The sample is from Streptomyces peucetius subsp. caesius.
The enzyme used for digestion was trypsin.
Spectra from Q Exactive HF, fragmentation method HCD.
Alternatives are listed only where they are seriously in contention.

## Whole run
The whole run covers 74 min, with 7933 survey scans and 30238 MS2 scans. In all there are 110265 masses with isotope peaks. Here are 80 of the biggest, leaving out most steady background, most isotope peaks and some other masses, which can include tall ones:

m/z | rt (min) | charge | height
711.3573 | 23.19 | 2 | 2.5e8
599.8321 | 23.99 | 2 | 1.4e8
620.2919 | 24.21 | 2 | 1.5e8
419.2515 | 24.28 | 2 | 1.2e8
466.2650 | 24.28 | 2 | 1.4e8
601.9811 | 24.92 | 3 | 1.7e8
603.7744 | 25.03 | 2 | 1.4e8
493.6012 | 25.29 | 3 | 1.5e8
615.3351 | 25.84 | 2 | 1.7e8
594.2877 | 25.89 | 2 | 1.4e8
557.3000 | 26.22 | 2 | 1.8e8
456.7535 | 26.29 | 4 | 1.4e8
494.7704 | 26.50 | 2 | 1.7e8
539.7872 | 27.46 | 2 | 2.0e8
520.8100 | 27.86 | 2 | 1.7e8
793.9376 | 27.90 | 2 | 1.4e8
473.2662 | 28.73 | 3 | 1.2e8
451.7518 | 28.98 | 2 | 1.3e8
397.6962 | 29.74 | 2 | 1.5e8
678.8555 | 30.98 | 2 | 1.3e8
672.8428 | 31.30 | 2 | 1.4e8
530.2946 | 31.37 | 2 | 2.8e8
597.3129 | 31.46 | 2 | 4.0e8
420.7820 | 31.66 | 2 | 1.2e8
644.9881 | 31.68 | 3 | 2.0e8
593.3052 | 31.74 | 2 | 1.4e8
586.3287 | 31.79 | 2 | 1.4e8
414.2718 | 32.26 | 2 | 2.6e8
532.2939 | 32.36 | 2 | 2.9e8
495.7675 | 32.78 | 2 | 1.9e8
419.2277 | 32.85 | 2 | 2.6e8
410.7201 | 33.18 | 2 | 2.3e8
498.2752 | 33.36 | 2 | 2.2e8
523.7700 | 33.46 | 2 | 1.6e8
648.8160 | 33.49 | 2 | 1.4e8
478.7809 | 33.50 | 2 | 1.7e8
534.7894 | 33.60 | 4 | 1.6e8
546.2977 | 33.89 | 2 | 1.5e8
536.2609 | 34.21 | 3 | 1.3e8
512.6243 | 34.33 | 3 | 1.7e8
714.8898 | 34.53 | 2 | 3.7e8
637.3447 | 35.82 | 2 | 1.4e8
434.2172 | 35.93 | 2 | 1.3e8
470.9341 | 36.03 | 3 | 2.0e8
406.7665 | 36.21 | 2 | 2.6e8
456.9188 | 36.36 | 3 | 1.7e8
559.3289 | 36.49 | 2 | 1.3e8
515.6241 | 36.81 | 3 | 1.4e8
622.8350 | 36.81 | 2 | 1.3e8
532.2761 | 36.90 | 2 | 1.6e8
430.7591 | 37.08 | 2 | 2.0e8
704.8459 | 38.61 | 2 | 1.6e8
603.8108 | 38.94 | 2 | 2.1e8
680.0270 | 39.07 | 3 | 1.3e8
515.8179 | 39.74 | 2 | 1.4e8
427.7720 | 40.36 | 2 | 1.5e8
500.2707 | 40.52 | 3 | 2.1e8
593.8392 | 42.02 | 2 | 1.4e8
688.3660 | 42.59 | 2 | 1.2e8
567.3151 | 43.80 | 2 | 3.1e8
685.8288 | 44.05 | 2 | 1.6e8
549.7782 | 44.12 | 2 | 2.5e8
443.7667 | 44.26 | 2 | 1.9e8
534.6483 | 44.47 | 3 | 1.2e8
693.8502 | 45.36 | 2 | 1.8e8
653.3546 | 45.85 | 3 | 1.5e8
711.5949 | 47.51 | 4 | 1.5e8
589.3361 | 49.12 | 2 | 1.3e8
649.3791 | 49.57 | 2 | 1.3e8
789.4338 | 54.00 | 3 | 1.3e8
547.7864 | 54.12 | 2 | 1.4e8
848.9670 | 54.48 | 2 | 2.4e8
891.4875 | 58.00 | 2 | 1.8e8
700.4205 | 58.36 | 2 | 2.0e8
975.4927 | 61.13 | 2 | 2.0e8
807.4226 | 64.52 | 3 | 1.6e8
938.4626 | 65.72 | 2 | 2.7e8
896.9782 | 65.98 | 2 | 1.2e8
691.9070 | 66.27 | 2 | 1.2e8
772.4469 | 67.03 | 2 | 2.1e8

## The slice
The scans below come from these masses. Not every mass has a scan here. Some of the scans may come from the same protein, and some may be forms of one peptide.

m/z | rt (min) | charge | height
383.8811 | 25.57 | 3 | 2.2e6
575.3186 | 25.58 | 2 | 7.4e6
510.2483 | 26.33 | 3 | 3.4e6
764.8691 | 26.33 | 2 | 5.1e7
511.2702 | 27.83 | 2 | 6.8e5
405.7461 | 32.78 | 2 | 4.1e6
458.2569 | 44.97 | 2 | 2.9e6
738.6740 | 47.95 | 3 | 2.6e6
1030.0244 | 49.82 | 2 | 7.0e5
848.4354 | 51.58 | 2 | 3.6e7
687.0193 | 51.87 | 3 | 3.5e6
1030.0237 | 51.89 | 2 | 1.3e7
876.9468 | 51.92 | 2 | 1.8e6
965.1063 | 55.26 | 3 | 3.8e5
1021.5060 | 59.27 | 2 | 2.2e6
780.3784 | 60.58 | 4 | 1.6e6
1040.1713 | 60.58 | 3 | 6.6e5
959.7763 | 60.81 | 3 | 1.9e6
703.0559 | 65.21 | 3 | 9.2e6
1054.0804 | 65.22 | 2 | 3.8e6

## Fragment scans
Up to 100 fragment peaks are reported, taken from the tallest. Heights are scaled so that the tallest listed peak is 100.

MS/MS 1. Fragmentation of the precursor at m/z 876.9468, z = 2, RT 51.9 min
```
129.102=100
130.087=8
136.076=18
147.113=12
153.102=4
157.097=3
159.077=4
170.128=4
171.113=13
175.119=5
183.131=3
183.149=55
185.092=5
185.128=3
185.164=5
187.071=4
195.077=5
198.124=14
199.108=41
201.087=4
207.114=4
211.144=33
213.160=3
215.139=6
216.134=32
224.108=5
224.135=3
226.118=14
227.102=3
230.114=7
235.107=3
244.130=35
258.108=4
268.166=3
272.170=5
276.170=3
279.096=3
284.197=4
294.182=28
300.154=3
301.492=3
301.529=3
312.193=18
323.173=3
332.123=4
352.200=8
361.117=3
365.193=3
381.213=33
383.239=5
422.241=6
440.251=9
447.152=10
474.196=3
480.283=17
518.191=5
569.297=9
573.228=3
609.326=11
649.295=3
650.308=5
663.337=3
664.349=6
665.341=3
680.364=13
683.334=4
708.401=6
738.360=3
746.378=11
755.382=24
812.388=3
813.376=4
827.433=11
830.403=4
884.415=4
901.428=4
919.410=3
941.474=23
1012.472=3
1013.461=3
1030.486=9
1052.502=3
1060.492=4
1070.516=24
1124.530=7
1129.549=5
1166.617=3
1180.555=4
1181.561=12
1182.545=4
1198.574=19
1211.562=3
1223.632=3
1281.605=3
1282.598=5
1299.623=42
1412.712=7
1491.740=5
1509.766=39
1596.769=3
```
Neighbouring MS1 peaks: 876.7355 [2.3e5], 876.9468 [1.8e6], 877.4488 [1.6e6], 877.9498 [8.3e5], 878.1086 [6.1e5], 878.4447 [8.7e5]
Best hit: [Carbamidomethyl]-VSPLTQENFAEVSFK
Probability correct: 85%
Protein: ABC transporter substrate-binding protein (OGH68_25845, A0ABY6IC16)
Fragment assignments: 129.102 a1, 183.149 PL-CO internal, 1299.623 y11, 1509.766 y13, 244.130 b2, 211.144 PL internal, 381.213 y3, 216.134 a2, 294.182 y2, 755.382 y13^2, 1070.516 y9, 941.474 y8, 1198.574 y10, 312.193 PLT internal, 480.283 y4, 226.118 b2-H2O, 680.364 y6, 147.113 y1, 746.378 y13-H2O^2, 827.433 y7, 609.326 y5, 569.297 PLTQE internal, 440.251 PLTQ internal, 130.087 y1-NH3, 230.114 TQ internal, 1412.712 y12, 215.139 LT internal, 185.092 SP internal, 1491.740 y13-H2O, 1282.598 y11-NH3, 1180.555 y10-H2O, 683.334 PLTQEN internal, 258.108 QE internal, 207.114 SF-CO internal, 201.087 AE internal, 1052.502 y9-H2O, 323.173 b3-H2O, 663.337 y6-NH3, 300.154 AEV internal, 1281.605 y11-H2O, 276.170 y2-H2O, 157.097 b1, 235.107 SF internal

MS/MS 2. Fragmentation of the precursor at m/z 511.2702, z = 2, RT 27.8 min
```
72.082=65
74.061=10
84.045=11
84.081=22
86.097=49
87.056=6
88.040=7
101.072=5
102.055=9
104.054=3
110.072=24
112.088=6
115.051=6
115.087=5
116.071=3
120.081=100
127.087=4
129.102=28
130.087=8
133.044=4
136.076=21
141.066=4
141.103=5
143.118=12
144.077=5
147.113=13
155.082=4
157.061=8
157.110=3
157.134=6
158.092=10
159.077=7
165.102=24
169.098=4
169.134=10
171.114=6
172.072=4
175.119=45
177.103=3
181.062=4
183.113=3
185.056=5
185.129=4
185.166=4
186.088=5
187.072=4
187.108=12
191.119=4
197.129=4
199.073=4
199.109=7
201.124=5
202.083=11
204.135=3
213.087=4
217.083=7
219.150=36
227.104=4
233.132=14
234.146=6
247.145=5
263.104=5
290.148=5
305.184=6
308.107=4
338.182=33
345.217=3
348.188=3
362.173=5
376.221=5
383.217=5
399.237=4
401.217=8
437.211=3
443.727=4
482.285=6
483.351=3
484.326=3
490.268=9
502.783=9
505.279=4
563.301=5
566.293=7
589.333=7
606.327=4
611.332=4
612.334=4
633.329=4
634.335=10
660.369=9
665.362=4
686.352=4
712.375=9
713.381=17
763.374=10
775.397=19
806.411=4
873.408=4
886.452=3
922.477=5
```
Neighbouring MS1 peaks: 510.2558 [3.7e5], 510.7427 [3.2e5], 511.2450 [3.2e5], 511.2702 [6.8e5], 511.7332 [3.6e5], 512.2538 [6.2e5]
Best hit: VFDAVNAASK
Probability correct: 99%
Protein: ABC transporter substrate-binding protein (OGH68_25845, A0ABY6IC16)
Fragment assignments: 120.081 imm(F), 72.082 imm(V), 219.150 a2, 129.102 y1-H2O, 84.081 imm(K-NH3), 775.397 y8, 147.113 y1, 660.369 y7, 490.268 y5, 130.087 y1-NH3, 589.333 y6, 88.040 imm(D), 234.146 y2, 305.184 y3, 87.056 imm(N), 247.145 b2, 362.173 b3, 376.221 y4, 922.477 y9

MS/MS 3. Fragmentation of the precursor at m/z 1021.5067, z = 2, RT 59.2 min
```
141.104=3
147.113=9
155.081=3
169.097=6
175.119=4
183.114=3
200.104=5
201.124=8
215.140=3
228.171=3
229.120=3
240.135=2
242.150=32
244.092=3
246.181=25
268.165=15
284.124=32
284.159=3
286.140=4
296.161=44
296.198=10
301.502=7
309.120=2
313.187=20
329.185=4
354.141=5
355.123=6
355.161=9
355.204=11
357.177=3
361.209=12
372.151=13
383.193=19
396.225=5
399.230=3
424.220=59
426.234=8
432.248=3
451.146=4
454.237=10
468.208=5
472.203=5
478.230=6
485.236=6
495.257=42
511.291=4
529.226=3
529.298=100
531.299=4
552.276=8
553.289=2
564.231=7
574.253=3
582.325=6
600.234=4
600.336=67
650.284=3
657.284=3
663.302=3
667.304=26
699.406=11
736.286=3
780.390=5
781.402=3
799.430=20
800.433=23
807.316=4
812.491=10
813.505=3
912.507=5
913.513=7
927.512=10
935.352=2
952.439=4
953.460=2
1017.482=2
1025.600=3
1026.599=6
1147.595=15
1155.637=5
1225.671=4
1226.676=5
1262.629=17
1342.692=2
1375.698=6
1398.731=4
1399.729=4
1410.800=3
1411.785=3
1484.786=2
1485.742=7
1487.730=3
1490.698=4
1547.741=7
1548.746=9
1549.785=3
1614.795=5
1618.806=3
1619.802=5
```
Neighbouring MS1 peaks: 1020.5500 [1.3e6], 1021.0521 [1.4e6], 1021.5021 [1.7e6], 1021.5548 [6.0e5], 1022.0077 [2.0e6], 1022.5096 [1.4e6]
Best hit: [Gln->pyro-Glu]-QALQAGDIDGYDLVAPADVK
Probability correct: 99%
Protein: ABC transporter substrate-binding protein (OGH68_25845, A0ABY6IC16)
Fragment assignments: 529.298 y5, 600.336 y6, 424.220 b4, 296.161 b3, 495.257 b5, 242.150 LQ internal, 284.124 PAD internal, 667.304 b7, 246.181 y2, 313.187 ALQ internal, 383.193 PADV internal, 1262.629 y12, 1147.595 y11, 268.165 a3, 372.151 QAGD internal, 361.209 y3, 699.406 y7, 927.512 y9, 812.491 y8, 355.161 APAD internal, 147.113 y1, 552.276 b6, 201.124 DI-CO internal, 582.325 y6-H2O, 169.097 AP internal, 1375.698 y13, 478.230 b5-NH3, 780.390 b8, 396.225 a4, 1619.802 y16 13C, 200.104 QA internal, 952.439 b10, 511.291 y5-H2O, 286.140 GDI internal, 451.146 DGYD internal, 1618.806 y16, 650.284 b7-NH3, 155.081 a2, 244.092 AGD internal, 141.104 AP-CO internal, 357.177 AGDI internal, 432.248 y4, 229.120 DI internal, 228.171 y2-H2O, 240.135 APA internal

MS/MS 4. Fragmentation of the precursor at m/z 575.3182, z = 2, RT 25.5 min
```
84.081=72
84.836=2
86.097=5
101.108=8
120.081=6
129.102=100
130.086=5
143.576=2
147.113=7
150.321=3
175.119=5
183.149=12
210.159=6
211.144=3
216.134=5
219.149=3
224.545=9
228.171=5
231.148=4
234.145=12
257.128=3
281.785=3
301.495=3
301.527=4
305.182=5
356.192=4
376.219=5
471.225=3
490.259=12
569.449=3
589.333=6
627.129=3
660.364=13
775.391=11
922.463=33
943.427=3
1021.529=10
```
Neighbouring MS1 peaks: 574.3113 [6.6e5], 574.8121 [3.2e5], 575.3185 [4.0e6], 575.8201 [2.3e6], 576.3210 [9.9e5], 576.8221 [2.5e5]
Compared with scan 2, this peptide measures about 128.10 Da heavier. The peaks in common include scan 2's y1, y2, y3, y4, y6, y8 and y9.
Best hit: KVFDAVNAASK
Probability correct: 99%
Protein: ABC transporter substrate-binding protein (OGH68_25845, A0ABY6IC16)
Fragment assignments: 129.102 y1-H2O, 84.081 imm(K-NH3), 922.463 y9, 234.145 y2, 775.391 y8, 1021.529 y10, 101.108 a1, 147.113 y1, 589.333 y6, 120.081 imm(F), 210.159 b2-H2O, 228.171 b2, 130.086 y1-NH3, 376.219 y4, 216.134 y2-H2O, 305.182 y3, 356.192 AVNA internal, 211.144 b2-NH3

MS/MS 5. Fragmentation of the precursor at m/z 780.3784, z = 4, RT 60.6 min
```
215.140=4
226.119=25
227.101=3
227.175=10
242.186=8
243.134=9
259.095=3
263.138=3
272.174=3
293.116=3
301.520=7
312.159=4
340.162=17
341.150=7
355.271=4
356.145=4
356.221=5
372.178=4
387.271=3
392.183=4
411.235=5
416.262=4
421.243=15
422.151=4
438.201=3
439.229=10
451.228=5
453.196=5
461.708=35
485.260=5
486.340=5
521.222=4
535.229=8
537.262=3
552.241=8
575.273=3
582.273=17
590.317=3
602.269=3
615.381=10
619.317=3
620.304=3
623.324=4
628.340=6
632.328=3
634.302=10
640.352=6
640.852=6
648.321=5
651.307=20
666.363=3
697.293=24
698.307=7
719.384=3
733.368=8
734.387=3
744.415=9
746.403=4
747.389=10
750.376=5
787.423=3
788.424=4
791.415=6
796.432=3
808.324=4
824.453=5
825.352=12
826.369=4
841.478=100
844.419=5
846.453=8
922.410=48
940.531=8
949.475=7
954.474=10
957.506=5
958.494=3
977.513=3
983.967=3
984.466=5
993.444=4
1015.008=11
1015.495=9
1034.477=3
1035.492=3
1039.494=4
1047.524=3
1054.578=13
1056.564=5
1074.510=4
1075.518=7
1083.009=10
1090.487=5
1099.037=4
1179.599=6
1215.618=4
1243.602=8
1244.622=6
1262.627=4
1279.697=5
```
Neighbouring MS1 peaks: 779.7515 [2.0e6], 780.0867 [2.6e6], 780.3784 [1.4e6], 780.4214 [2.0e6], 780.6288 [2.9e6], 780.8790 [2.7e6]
Best hit: LKIEFC[Carbamidomethyl]YPTEVTRPYMPAPQDMFER
Probability correct: 99%
Protein: ABC transporter substrate-binding protein (OGH68_25845, A0ABY6IC16)
Fragment assignments: 922.410 y7, 461.708 y7^2, 226.119 y3^2, 697.293 y5, 582.273 y4, 825.352 y6, 1015.008 b16^2, 954.474 b7, 1083.009 y18^2, 242.186 b2, 949.475 b15^2, 791.415 b6, 453.196 y7-NH3^2, 1090.487 y9, 451.228 y3, 984.466 y16^2 13C, 808.324 y6-NH3, 1099.037 b18^2, 355.271 b3, 1074.510 y18-NH3^2, 993.444 y8, 983.967 y16^2, 602.269 y10-H2O^2, 1034.477 y17^2

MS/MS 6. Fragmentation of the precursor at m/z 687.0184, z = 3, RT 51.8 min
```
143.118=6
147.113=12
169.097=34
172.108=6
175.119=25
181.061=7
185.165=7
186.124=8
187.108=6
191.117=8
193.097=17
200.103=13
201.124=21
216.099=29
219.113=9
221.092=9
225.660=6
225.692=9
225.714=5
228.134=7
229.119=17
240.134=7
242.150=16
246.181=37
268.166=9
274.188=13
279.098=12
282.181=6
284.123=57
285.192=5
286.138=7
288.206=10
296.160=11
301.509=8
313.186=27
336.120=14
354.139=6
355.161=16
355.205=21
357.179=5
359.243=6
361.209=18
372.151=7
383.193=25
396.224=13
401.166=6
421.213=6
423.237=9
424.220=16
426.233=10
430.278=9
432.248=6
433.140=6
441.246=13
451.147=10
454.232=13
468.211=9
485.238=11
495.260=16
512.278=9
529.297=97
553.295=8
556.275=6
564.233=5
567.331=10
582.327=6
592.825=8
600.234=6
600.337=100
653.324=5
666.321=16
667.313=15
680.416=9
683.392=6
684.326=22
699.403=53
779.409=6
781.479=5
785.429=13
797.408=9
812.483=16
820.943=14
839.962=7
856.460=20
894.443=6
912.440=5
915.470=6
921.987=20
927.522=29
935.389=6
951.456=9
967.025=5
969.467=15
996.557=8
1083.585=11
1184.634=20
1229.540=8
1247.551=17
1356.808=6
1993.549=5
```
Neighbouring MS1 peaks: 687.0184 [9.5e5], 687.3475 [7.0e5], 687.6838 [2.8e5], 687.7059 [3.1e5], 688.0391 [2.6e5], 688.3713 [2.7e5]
Against scan 3, the neutral mass is about 17.03 Da heavier. Recurring here: scan 3's y2, y3, y4, y5, y6, y7, y8 and y9. Shifted by that mass: scan 3's b4 to 441.246, b7 to 684.326, b8 to 797.408, b10 to 969.467.
Best hit: QALQAGDIDGYDLVAPADVK
Probability correct: 99%
Protein: ABC transporter substrate-binding protein (OGH68_25845, A0ABY6IC16)
Fragment assignments: 600.337 y6, 529.297 y5, 284.123 PAD internal, 699.403 y7, 246.181 y2, 169.097 AP internal, 927.522 y9, 313.186 b3, 383.193 PADV internal, 684.326 b7, 201.124 DI-CO internal, 361.209 y3, 1247.551 b12, 229.119 DI internal, 193.097 GY-CO internal, 495.260 b5-NH3, 666.321 b7-H2O, 242.150 LQ internal, 812.483 y8, 424.220 b4-NH3, 355.161 APAD internal, 969.467 b10, 667.313 b7-NH3, 336.120 DGY internal, 441.246 b4, 200.103 b2, 147.113 y1, 279.098 YD internal, 296.160 b3-NH3, 451.147 DGYD internal, 797.408 b8, 268.166 VAP internal, 423.237 b4-H2O, 221.092 GY internal, 512.278 b5, 951.456 b10-H2O, 1229.540 b12-H2O, 240.134 APA internal, 372.151 QAGD internal, 286.138 GDI internal, 779.409 b8-H2O, 432.248 y4, 172.108 a2, 401.166 GDID internal, 582.327 y6-H2O, 894.443 b9-H2O, 912.440 b9, 357.179 AGDI internal, 285.192 a3
Further peaks fit a co-eluting peptide: FAYPAINVTSSQTLHAALR (3+, m/z 687.37): 175.119 y1, 219.113 b2, 430.278 y4, 680.416 y6, 996.557 y9, 1083.585 y10, 1184.634 y11

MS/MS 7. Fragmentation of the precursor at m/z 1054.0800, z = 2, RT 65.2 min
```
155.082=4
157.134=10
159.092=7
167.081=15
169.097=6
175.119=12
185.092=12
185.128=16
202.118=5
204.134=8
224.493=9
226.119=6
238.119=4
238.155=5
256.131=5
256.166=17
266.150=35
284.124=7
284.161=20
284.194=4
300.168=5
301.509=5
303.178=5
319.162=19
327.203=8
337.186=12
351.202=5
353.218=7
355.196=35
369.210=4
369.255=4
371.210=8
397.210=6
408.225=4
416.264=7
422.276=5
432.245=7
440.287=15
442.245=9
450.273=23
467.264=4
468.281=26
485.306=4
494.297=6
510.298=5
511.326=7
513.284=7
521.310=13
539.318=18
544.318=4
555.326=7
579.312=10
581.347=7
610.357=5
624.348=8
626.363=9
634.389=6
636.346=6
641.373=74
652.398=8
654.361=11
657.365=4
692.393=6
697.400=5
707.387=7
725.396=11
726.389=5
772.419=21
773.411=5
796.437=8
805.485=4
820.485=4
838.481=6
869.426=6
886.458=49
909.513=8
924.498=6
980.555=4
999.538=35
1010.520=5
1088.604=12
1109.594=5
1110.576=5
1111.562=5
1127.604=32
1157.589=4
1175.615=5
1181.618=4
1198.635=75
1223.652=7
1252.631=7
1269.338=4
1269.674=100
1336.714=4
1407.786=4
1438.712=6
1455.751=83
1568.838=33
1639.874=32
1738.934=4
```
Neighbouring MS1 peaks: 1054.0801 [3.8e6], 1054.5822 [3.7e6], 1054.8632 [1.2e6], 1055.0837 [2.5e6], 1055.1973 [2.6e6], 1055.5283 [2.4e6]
Best hit: LAPSVALWAAQINMPGALQR
Probability correct: 99%
Fragment assignments: 1269.674 y12, 1455.751 y13, 1198.635 y11, 641.373 y6, 886.458 y8, 266.150 PSV-H2O internal, 355.196 APSV internal, 999.538 y9, 1568.838 y14, 1639.874 y15, 1127.604 y10, 468.281 b5, 450.273 b5-H2O, 772.419 y7, 284.161 PSV internal, 539.318 b6, 185.128 b2, 167.081 PS-H2O internal, 440.287 a5, 521.310 b6-H2O, 185.092 PS internal, 175.119 y1, 654.361 PSVALW internal, 157.134 a2, 442.245 ALWA internal, 371.210 ALW internal, 652.398 b7, 909.513 b9, 624.348 y6-NH3, 159.092 imm(W), 416.264 y3, 511.326 a6, 838.481 b8, 1438.712 y13-NH3, 226.119 PGA internal, 869.426 y8-NH3, 169.097 AP internal, 634.389 b7-H2O, 300.168 LW internal, 1110.576 y10-NH3, 303.178 y2, 351.202 b4-H2O, 256.131 APS internal, 980.555 b10, 1181.618 y11-NH3, 1738.934 y16, 467.264 PGALQ internal, 369.210 b4, 155.082 PG internal, 544.318 y5, 238.119 APS-H2O internal

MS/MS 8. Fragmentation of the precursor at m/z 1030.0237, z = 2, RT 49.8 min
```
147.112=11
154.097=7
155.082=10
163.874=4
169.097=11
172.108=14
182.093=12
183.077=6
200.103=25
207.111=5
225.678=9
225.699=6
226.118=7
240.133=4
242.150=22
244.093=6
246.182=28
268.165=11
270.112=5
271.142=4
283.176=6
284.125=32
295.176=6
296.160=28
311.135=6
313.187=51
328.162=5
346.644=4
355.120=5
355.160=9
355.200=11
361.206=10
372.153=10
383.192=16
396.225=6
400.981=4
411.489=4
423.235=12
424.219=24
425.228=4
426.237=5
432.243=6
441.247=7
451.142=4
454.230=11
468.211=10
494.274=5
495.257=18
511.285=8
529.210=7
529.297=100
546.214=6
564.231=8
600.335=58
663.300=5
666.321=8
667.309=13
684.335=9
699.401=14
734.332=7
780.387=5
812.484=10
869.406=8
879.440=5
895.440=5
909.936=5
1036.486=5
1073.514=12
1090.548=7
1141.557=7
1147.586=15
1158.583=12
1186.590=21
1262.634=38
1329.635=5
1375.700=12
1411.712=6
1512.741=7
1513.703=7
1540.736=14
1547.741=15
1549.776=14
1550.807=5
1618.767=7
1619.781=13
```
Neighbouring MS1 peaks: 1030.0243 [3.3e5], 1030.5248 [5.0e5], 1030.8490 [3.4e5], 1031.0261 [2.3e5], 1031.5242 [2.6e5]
The same neutral mass as scan 6, at another charge, but 2 min earlier. The peaks in common include that scan's y1, y2, y3, y4, y5, y6, y7 and y8.
Best hit: QALQAGDIDGYDLVAPADVK
Probability correct: 99%
Protein: ABC transporter substrate-binding protein (OGH68_25845, A0ABY6IC16)
Fragment assignments: 529.297 y5, 600.335 y6, 313.187 b3, 1262.634 y12, 284.125 PAD internal, 246.182 y2, 296.160 b3-NH3, 200.103 b2, 424.219 b4-NH3, 242.150 LQ internal, 495.257 b5-NH3, 383.192 PADV internal, 1547.741 y15, 1147.586 y11, 172.108 a2, 699.401 y7, 1619.781 y16 13C, 667.309 b7-NH3, 423.235 b4-H2O, 182.093 b2-H2O, 1375.700 y13, 268.165 VAP internal, 147.112 y1, 169.097 AP internal, 361.206 y3, 812.484 y8, 684.335 b7, 355.160 APAD internal, 511.285 y5-H2O, 666.321 b7-H2O, 1513.703 b15-NH3, 1618.767 y16, 441.247 b4, 1512.741 b15-H2O, 183.077 b2-NH3, 295.176 b3-H2O, 244.093 AGD internal, 432.243 y4, 780.387 b8-NH3, 494.274 b5-H2O, 451.142 DGYD internal, 240.133 APA internal

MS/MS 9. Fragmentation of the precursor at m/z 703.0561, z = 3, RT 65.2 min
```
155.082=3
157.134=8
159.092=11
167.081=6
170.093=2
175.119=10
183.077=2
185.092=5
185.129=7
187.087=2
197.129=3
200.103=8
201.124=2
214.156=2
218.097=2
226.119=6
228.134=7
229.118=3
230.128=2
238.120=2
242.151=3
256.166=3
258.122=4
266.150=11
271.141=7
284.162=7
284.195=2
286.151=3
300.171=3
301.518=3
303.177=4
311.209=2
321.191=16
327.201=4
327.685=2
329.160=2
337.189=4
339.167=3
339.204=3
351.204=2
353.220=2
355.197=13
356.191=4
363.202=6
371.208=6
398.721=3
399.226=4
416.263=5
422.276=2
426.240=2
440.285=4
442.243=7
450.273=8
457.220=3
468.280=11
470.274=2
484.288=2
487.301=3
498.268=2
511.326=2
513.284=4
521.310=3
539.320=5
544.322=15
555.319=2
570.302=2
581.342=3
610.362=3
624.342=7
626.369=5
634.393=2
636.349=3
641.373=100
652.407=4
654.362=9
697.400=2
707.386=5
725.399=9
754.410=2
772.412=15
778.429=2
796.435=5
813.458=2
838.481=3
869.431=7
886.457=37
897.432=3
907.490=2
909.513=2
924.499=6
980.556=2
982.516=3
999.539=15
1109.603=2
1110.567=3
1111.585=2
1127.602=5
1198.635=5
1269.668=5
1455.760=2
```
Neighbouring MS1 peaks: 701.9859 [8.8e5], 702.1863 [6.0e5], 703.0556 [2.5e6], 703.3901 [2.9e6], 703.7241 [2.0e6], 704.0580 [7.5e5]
Same neutral mass as scan 7, at another charge and at about the same time. Recurring here: that scan's y6, y7, y8, y9, y10, y11, y12 and y13.
Best hit: LAPSVALWAAQINMPGALQR
Probability correct: 99%
Fragment assignments: 641.373 y6, 886.457 y8, 321.191 y6^2, 772.412 y7, 999.539 y9, 544.322 y5, 355.197 APSV internal, 468.280 b5, 159.092 imm(W), 266.150 PSV-H2O internal, 175.119 y1, 654.362 PSVALW internal, 200.103 AQ internal, 450.273 b5-H2O, 157.134 a2, 284.162 PSV internal, 624.342 y6-NH3, 185.129 b2, 271.141 AAQ internal, 442.243 ALWA internal, 228.134 IN internal, 869.431 y8-NH3, 371.208 ALW internal, 226.119 PGA internal, 167.081 PS-H2O internal, 1127.602 y10, 539.320 b6, 416.263 y3, 185.092 PS internal, 1198.635 y11, 1269.668 y12, 440.285 a5, 356.191 QIN internal, 303.177 y2, 258.122 WA internal, 652.407 b7, 242.151 QI internal, 339.204 PGAL internal, 982.516 y9-NH3, 1110.567 y10-NH3, 838.481 b8, 487.301 y4, 155.082 PG internal, 521.310 b6-H2O, 457.220 WAAQ internal, 286.151 y2-NH3, 300.171 LW internal, 351.204 b4-H2O, 230.128 WA-CO internal, 214.156 QI-CO internal, 634.393 b7-H2O, 909.513 b9, 980.556 b10, 511.326 a6, 470.274 y4-NH3, 1455.760 y13, 284.195 VAL internal, 329.160 WAA internal

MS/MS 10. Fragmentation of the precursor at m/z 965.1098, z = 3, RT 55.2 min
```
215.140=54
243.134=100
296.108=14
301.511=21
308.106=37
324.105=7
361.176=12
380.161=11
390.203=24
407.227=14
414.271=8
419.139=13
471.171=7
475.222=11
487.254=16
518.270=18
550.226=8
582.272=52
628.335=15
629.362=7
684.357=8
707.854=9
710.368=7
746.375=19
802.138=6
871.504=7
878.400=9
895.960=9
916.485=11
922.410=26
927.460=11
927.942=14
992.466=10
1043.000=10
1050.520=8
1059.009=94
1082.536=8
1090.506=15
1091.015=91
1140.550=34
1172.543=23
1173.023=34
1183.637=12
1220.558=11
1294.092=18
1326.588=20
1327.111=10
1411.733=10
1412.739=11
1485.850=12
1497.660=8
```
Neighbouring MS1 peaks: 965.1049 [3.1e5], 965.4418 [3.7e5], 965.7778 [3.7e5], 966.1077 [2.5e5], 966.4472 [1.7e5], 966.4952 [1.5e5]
Relative to scan 5, this peptide measures about 225.18 Da lighter. Shared peaks include scan 5's y4, y7 and y9.
Best hit: IEFC[Carbamidomethyl]YPTEVTRPYM[Oxidation]PAPQDMFER
Probability correct: 90%
Protein: ABC transporter substrate-binding protein (OGH68_25845, A0ABY6IC16)
Fragment assignments: 243.134 b2, 1059.009 y18-CH4SO^2, 1091.015 y18^2, 215.140 a2, 582.272 y4, 1140.550 y19-CH4SO^2, 922.410 y7, 390.203 b3, 1172.543 y19^2, 518.270 TRPY internal, 1090.506 y9, 1497.660 y12, 550.226 b4, 471.171 FC[Carbamidomethyl]Y internal

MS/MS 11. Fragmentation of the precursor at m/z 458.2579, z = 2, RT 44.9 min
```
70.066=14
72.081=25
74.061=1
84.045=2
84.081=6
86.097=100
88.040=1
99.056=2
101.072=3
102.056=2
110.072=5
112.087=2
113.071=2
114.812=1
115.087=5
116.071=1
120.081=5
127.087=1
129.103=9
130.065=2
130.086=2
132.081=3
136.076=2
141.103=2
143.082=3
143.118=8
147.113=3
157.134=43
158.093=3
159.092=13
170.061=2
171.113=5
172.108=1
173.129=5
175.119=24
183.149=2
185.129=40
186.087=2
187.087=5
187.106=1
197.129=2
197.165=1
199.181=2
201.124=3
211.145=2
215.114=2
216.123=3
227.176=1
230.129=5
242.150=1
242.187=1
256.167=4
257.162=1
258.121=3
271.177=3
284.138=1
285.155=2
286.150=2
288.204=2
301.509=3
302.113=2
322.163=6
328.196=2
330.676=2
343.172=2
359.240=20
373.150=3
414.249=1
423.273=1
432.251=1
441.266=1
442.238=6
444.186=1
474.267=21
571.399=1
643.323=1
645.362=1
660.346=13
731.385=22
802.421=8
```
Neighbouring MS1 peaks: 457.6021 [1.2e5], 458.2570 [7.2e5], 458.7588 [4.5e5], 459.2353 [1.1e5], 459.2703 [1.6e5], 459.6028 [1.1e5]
Best hit: LAAWDALR
Probability correct: 99%
Fragment assignments: 86.097 imm(L/I), 157.134 a2, 185.129 b2, 175.119 y1, 731.385 y6, 474.267 y4, 359.240 y3, 159.092 imm(W), 660.346 y5, 802.421 y7, 322.163 y5-NH3^2, 230.129 AW-CO internal, 115.087 AA-CO internal, 256.167 b3, 158.093 y1-NH3, 258.121 AW internal, 373.150 AWD internal, 271.177 y2-NH3, 143.082 AA internal, 112.087 imm(R-NH3), 288.204 y2, 302.113 WD internal, 330.676 y5^2, 444.186 AAWD internal, 643.323 y5-NH3, 88.040 imm(D)

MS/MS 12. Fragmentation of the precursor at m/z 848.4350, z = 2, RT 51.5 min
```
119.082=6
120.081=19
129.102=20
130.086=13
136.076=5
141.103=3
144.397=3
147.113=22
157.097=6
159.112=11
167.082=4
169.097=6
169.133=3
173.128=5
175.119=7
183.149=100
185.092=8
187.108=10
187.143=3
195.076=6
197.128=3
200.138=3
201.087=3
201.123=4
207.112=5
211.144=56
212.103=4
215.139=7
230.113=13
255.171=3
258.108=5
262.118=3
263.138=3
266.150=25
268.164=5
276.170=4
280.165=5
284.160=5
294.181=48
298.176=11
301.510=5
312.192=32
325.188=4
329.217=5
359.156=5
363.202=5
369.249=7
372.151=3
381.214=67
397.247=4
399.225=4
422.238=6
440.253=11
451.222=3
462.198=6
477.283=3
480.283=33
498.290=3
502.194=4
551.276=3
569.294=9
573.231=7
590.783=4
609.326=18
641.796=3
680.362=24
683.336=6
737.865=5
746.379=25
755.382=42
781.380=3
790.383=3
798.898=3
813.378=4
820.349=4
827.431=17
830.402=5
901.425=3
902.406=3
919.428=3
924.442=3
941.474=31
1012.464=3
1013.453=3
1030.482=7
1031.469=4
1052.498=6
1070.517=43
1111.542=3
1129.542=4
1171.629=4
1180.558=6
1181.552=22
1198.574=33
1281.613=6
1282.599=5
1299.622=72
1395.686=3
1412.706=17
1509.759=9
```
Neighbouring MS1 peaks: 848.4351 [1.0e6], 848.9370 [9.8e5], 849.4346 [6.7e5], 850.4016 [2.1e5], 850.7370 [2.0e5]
Relative to scan 1, this peptide measures about 57.02 Da lighter. Shared peaks include that scan's y6, y7, y8, y9, y10, y11, y12 and y13. Moved by the same mass: scan 1's b2 to 187.108.
Best hit: VSPLTQENFAEVSFK
Probability correct: 99%
Protein: ABC transporter substrate-binding protein (OGH68_25845, A0ABY6IC16)
Fragment assignments: 183.149 PL-CO internal, 1299.622 y11, 381.214 y3, 211.144 PL internal, 294.181 y2, 1070.517 y9, 1198.574 y10, 480.283 y4, 312.192 PLT internal, 941.474 y8, 266.150 b3-H2O, 746.379 y13-H2O^2, 680.362 y6, 147.113 y1, 1181.552 y10-NH3, 129.102 y1-H2O, 120.081 imm(F), 609.326 y5, 827.431 y7, 1412.706 y12, 230.113 TQ internal, 130.086 y1-NH3, 440.253 PLTQ internal, 159.112 a2, 298.176 SPL internal, 187.108 b2, 569.294 PLTQE internal, 1509.759 y13, 185.092 SP internal, 215.139 LT internal, 369.249 a4, 1180.558 y10-H2O, 1052.498 y9-H2O, 683.336 PLTQEN internal, 462.198 ENFA internal, 157.097 SP-CO internal, 1281.613 y11-H2O, 169.097 b2-H2O, 284.160 b3, 1282.599 y11-NH3, 363.202 y3-H2O, 258.108 QE internal, 359.156 TQE internal, 280.165 SPL-H2O internal, 212.103 TQ-H2O internal, 276.170 y2-H2O, 167.082 SP-H2O internal, 397.247 b4, 399.225 SPLT internal, 590.783 y10-H2O^2, 372.151 QEN internal, 924.442 y8-NH3, 790.383 y14-NH3^2, 798.898 y14^2, 498.290 b5, 641.796 y11-NH3^2, 201.087 AE internal, 262.118 NF internal, 187.143 LT-CO internal, 197.128 LT-H2O internal, 1395.686 y12-NH3

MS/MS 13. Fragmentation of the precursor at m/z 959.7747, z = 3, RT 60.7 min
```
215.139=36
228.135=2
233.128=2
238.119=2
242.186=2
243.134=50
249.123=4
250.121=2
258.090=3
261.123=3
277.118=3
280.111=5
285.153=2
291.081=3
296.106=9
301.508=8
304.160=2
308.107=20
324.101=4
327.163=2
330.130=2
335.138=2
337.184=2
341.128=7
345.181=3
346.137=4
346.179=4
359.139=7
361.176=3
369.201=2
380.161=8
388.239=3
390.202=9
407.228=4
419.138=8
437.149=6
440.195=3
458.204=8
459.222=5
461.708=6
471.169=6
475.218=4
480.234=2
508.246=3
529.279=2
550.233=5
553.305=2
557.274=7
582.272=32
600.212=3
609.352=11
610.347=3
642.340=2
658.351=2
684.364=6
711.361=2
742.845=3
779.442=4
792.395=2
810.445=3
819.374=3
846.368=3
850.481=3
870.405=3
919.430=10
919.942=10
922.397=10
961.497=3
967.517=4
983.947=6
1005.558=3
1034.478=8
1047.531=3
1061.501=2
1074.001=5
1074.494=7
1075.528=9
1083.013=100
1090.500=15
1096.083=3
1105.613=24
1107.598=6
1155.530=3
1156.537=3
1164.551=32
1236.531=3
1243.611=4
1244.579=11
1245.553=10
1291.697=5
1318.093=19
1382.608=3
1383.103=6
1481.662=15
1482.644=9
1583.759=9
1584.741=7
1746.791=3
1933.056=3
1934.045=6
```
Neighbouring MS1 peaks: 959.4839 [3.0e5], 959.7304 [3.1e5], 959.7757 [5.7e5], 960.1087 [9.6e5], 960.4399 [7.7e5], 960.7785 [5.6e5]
Against scan 10, this peptide measures about 16.01 Da lighter. Recurring here: scan 10's b2, b3, b4, y4, y7 and y9. Shifted by that mass, divided by the ion's charge: that scan's y12 to 1481.662, y18^2 to 1083.013, y19^2 to 1164.551.
Best hit: IEFC[Carbamidomethyl]YPTEVTRPYMPAPQDMFER
Probability correct: 99%
Protein: ABC transporter substrate-binding protein (OGH68_25845, A0ABY6IC16)
Fragment assignments: 1083.013 y18^2, 243.134 b2, 215.139 a2, 582.272 y4, 1164.551 y19^2, 308.107 FC[Carbamidomethyl] internal, 1318.093 y21^2, 1090.500 y9, 1481.662 y12, 1244.579 y20^2, 922.397 y7, 919.430 y15^2, 296.106 C[Carbamidomethyl]Y-CO internal, 390.202 b3, 419.138 EFC[Carbamidomethyl]-H2O internal, 1034.478 y17^2, 1074.494 y18-NH3^2, 471.169 FC[Carbamidomethyl]Y internal, 684.364 PTEVTR internal, 1383.103 y22^2 13C, 461.708 y7^2, 983.947 y16^2, 437.149 EFC[Carbamidomethyl] internal, 550.233 b4, 280.111 FC[Carbamidomethyl]-CO internal, 1074.001 y18-H2O^2, 324.101 C[Carbamidomethyl]Y internal, 249.123 EF-CO internal, 1382.608 y22^2, 819.374 y13^2, 600.212 EFC[Carbamidomethyl]Y internal, 1155.530 y19-H2O^2, 261.123 YP internal, 277.118 EF internal, 233.128 YP-CO internal, 304.160 y2

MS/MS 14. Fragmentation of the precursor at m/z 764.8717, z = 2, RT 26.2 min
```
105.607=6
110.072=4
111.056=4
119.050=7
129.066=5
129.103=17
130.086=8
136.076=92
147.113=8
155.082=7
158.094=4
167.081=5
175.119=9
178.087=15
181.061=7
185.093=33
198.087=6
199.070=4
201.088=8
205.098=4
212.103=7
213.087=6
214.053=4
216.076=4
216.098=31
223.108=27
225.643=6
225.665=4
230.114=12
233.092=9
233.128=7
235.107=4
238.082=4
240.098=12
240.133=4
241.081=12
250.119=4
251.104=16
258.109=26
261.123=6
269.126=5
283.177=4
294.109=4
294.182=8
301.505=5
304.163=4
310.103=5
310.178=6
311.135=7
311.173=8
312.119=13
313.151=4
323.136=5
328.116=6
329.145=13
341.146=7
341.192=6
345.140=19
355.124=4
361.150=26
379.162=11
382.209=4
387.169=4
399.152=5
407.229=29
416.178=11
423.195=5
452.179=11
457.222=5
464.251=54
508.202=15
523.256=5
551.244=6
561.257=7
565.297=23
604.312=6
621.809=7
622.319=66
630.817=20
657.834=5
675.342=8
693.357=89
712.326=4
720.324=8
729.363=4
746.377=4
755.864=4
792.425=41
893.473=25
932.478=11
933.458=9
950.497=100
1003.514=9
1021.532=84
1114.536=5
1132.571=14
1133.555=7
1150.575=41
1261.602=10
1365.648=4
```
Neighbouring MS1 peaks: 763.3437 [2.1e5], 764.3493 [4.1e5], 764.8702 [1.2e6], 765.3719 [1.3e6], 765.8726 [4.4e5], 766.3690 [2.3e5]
Best hit: YSQEAGTVAGTGPYK
Probability correct: 99%
Protein: ABC transporter substrate-binding protein (OGH68_25845, A0ABY6IC16)
Fragment assignments: 950.497 y10, 136.076 imm(Y), 693.357 y7, 1021.532 y11, 622.319 y6, 464.251 y4, 1150.575 y12, 792.425 y8, 216.098 SQ internal, 407.229 y3, 223.108 a2, 258.109 QE internal, 361.150 b3-H2O, 893.473 y9, 565.297 y5, 630.817 y13-H2O^2, 345.140 SQE internal, 129.103 y1-H2O, 251.104 b2, 508.202 b4, 1132.571 y12-H2O, 329.145 QEA internal, 230.114 AGT internal, 240.098 QE-H2O internal, 379.162 b3, 416.178 SQEA internal, 932.478 y10-H2O, 1261.602 y13-NH3, 1003.514 y11-H2O, 233.092 b2-H2O, 147.113 y1, 130.086 y1-NH3, 675.342 y7-H2O, 201.088 EA internal, 212.103 AGT-H2O internal, 311.135 QEA-H2O internal, 233.128 PY-CO internal, 1133.555 y12-NH3, 155.082 GP internal, 198.087 SQ-H2O internal, 261.123 PY internal, 310.178 y2, 604.312 y6-H2O, 129.066 AG internal, 313.151 GTGP internal, 755.864 precursor-H2O^2

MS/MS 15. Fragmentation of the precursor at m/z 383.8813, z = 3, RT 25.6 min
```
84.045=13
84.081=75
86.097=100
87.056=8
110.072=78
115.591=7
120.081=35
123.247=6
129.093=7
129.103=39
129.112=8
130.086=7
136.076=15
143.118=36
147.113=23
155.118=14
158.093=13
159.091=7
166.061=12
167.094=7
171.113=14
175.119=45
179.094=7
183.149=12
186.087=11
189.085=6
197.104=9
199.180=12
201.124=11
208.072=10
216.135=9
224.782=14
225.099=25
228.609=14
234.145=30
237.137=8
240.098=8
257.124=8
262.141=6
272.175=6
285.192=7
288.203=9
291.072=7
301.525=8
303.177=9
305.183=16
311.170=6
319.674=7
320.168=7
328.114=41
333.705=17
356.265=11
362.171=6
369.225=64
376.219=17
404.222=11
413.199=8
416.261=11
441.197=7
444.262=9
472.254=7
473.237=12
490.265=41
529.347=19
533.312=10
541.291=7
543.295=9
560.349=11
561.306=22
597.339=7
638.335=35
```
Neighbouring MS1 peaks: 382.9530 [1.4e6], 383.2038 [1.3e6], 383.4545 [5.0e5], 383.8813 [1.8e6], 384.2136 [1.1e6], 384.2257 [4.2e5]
Same neutral mass as scan 4, at another charge and at about the same time. Shared peaks include that scan's y1, y2, y3 and y4.
Best hit: KVFDAVNAASK
Probability correct: 99%
Protein: ABC transporter substrate-binding protein (OGH68_25845, A0ABY6IC16)
Fragment assignments: 84.081 imm(K-NH3), 490.265 b4, 129.103 y1-H2O, 120.081 imm(F), 234.145 y2, 147.113 y1, 561.306 b5, 376.219 y4, 305.183 y3, 473.237 b4-NH3, 533.312 a5, 543.295 b5-H2O, 216.135 y2-H2O, 87.056 imm(N), 472.254 b4-H2O, 130.086 y1-NH3

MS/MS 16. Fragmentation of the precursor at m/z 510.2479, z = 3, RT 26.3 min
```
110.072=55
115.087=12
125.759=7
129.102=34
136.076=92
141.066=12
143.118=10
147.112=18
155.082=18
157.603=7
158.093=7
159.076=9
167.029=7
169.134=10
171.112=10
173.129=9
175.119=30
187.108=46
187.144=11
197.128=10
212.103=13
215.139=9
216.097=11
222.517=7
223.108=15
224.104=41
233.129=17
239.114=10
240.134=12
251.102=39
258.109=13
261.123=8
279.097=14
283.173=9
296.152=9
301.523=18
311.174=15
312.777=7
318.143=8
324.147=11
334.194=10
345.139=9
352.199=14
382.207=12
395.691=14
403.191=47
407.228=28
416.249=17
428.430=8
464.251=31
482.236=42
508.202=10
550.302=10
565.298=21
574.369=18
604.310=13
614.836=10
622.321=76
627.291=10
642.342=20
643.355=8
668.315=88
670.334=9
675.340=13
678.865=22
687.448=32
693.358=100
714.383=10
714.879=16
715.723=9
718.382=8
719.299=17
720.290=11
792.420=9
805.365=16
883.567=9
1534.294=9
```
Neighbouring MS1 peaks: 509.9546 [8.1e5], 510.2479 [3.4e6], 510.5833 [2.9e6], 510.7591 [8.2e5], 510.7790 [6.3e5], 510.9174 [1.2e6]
Same neutral mass as scan 14, at another charge and at about the same time. Recurring here: that scan's b4, y1, y3, y4, y5, y6, y7 and y8.
Best hit: YSQEAGTVAGTGPYK
Probability correct: 99%
Protein: ABC transporter substrate-binding protein (OGH68_25845, A0ABY6IC16)
Fragment assignments: 693.358 y7, 136.076 imm(Y), 622.321 y6, 251.102 b2, 129.102 y1-H2O, 464.251 y4, 407.228 y3, 565.298 y5, 147.112 y1, 719.299 b7-H2O, 223.108 a2, 604.310 y6-H2O, 675.340 y7-H2O, 258.109 EAG internal, 216.097 GTG internal, 720.290 b7-NH3, 508.202 b4, 792.420 y8, 345.139 SQE internal, 318.143 GPY internal

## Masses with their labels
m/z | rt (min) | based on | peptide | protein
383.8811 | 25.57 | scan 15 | KVFDAVNAASK | ABC transporter substrate-binding protein (A0ABY6IC16)
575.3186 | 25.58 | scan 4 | KVFDAVNAASK | ABC transporter substrate-binding protein (A0ABY6IC16)
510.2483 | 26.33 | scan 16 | YSQEAGTVAGTGPYK | ABC transporter substrate-binding protein (A0ABY6IC16)
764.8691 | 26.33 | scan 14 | YSQEAGTVAGTGPYK | ABC transporter substrate-binding protein (A0ABY6IC16)
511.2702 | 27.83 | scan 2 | VFDAVNAASK | ABC transporter substrate-binding protein (A0ABY6IC16)
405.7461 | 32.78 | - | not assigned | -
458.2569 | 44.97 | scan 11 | LAAWDALR | -
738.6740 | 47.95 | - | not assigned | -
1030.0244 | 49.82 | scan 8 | QALQAGDIDGYDLVAPADVK | ABC transporter substrate-binding protein (A0ABY6IC16)
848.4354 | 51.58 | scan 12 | VSPLTQENFAEVSFK | ABC transporter substrate-binding protein (A0ABY6IC16)
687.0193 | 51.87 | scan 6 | QALQAGDIDGYDLVAPADVK | ABC transporter substrate-binding protein (A0ABY6IC16)
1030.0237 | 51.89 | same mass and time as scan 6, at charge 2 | QALQAGDIDGYDLVAPADVK | ABC transporter substrate-binding protein (A0ABY6IC16)
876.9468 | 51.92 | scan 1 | [Carbamidomethyl]-VSPLTQENFAEVSFK | ABC transporter substrate-binding protein (A0ABY6IC16)
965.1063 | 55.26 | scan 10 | IEFC[Carbamidomethyl]YPTEVTRPYM[Oxidation]PAPQDMFER | ABC transporter substrate-binding protein (A0ABY6IC16)
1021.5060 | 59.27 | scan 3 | [Gln->pyro-Glu]-QALQAGDIDGYDLVAPADVK | ABC transporter substrate-binding protein (A0ABY6IC16)
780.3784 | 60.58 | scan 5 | LKIEFC[Carbamidomethyl]YPTEVTRPYMPAPQDMFER | ABC transporter substrate-binding protein (A0ABY6IC16)
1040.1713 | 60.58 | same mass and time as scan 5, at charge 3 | LKIEFC[Carbamidomethyl]YPTEVTRPYMPAPQDMFER | ABC transporter substrate-binding protein (A0ABY6IC16)
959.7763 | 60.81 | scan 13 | IEFC[Carbamidomethyl]YPTEVTRPYMPAPQDMFER | ABC transporter substrate-binding protein (A0ABY6IC16)
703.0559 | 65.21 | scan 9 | LAPSVALWAAQINMPGALQR | -
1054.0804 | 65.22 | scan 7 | LAPSVALWAAQINMPGALQR | -

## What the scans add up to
- Scans 1, 2, 3, 4, 5, 6, 8, 10, 12, 13, 14, 15 and 16: 7 peptides of ABC transporter substrate-binding protein (OGH68_25845, A0ABY6IC16). These scans cover residues 223-237, 279-298, 395-419, 486-496 and 541-555 of its 555 residues.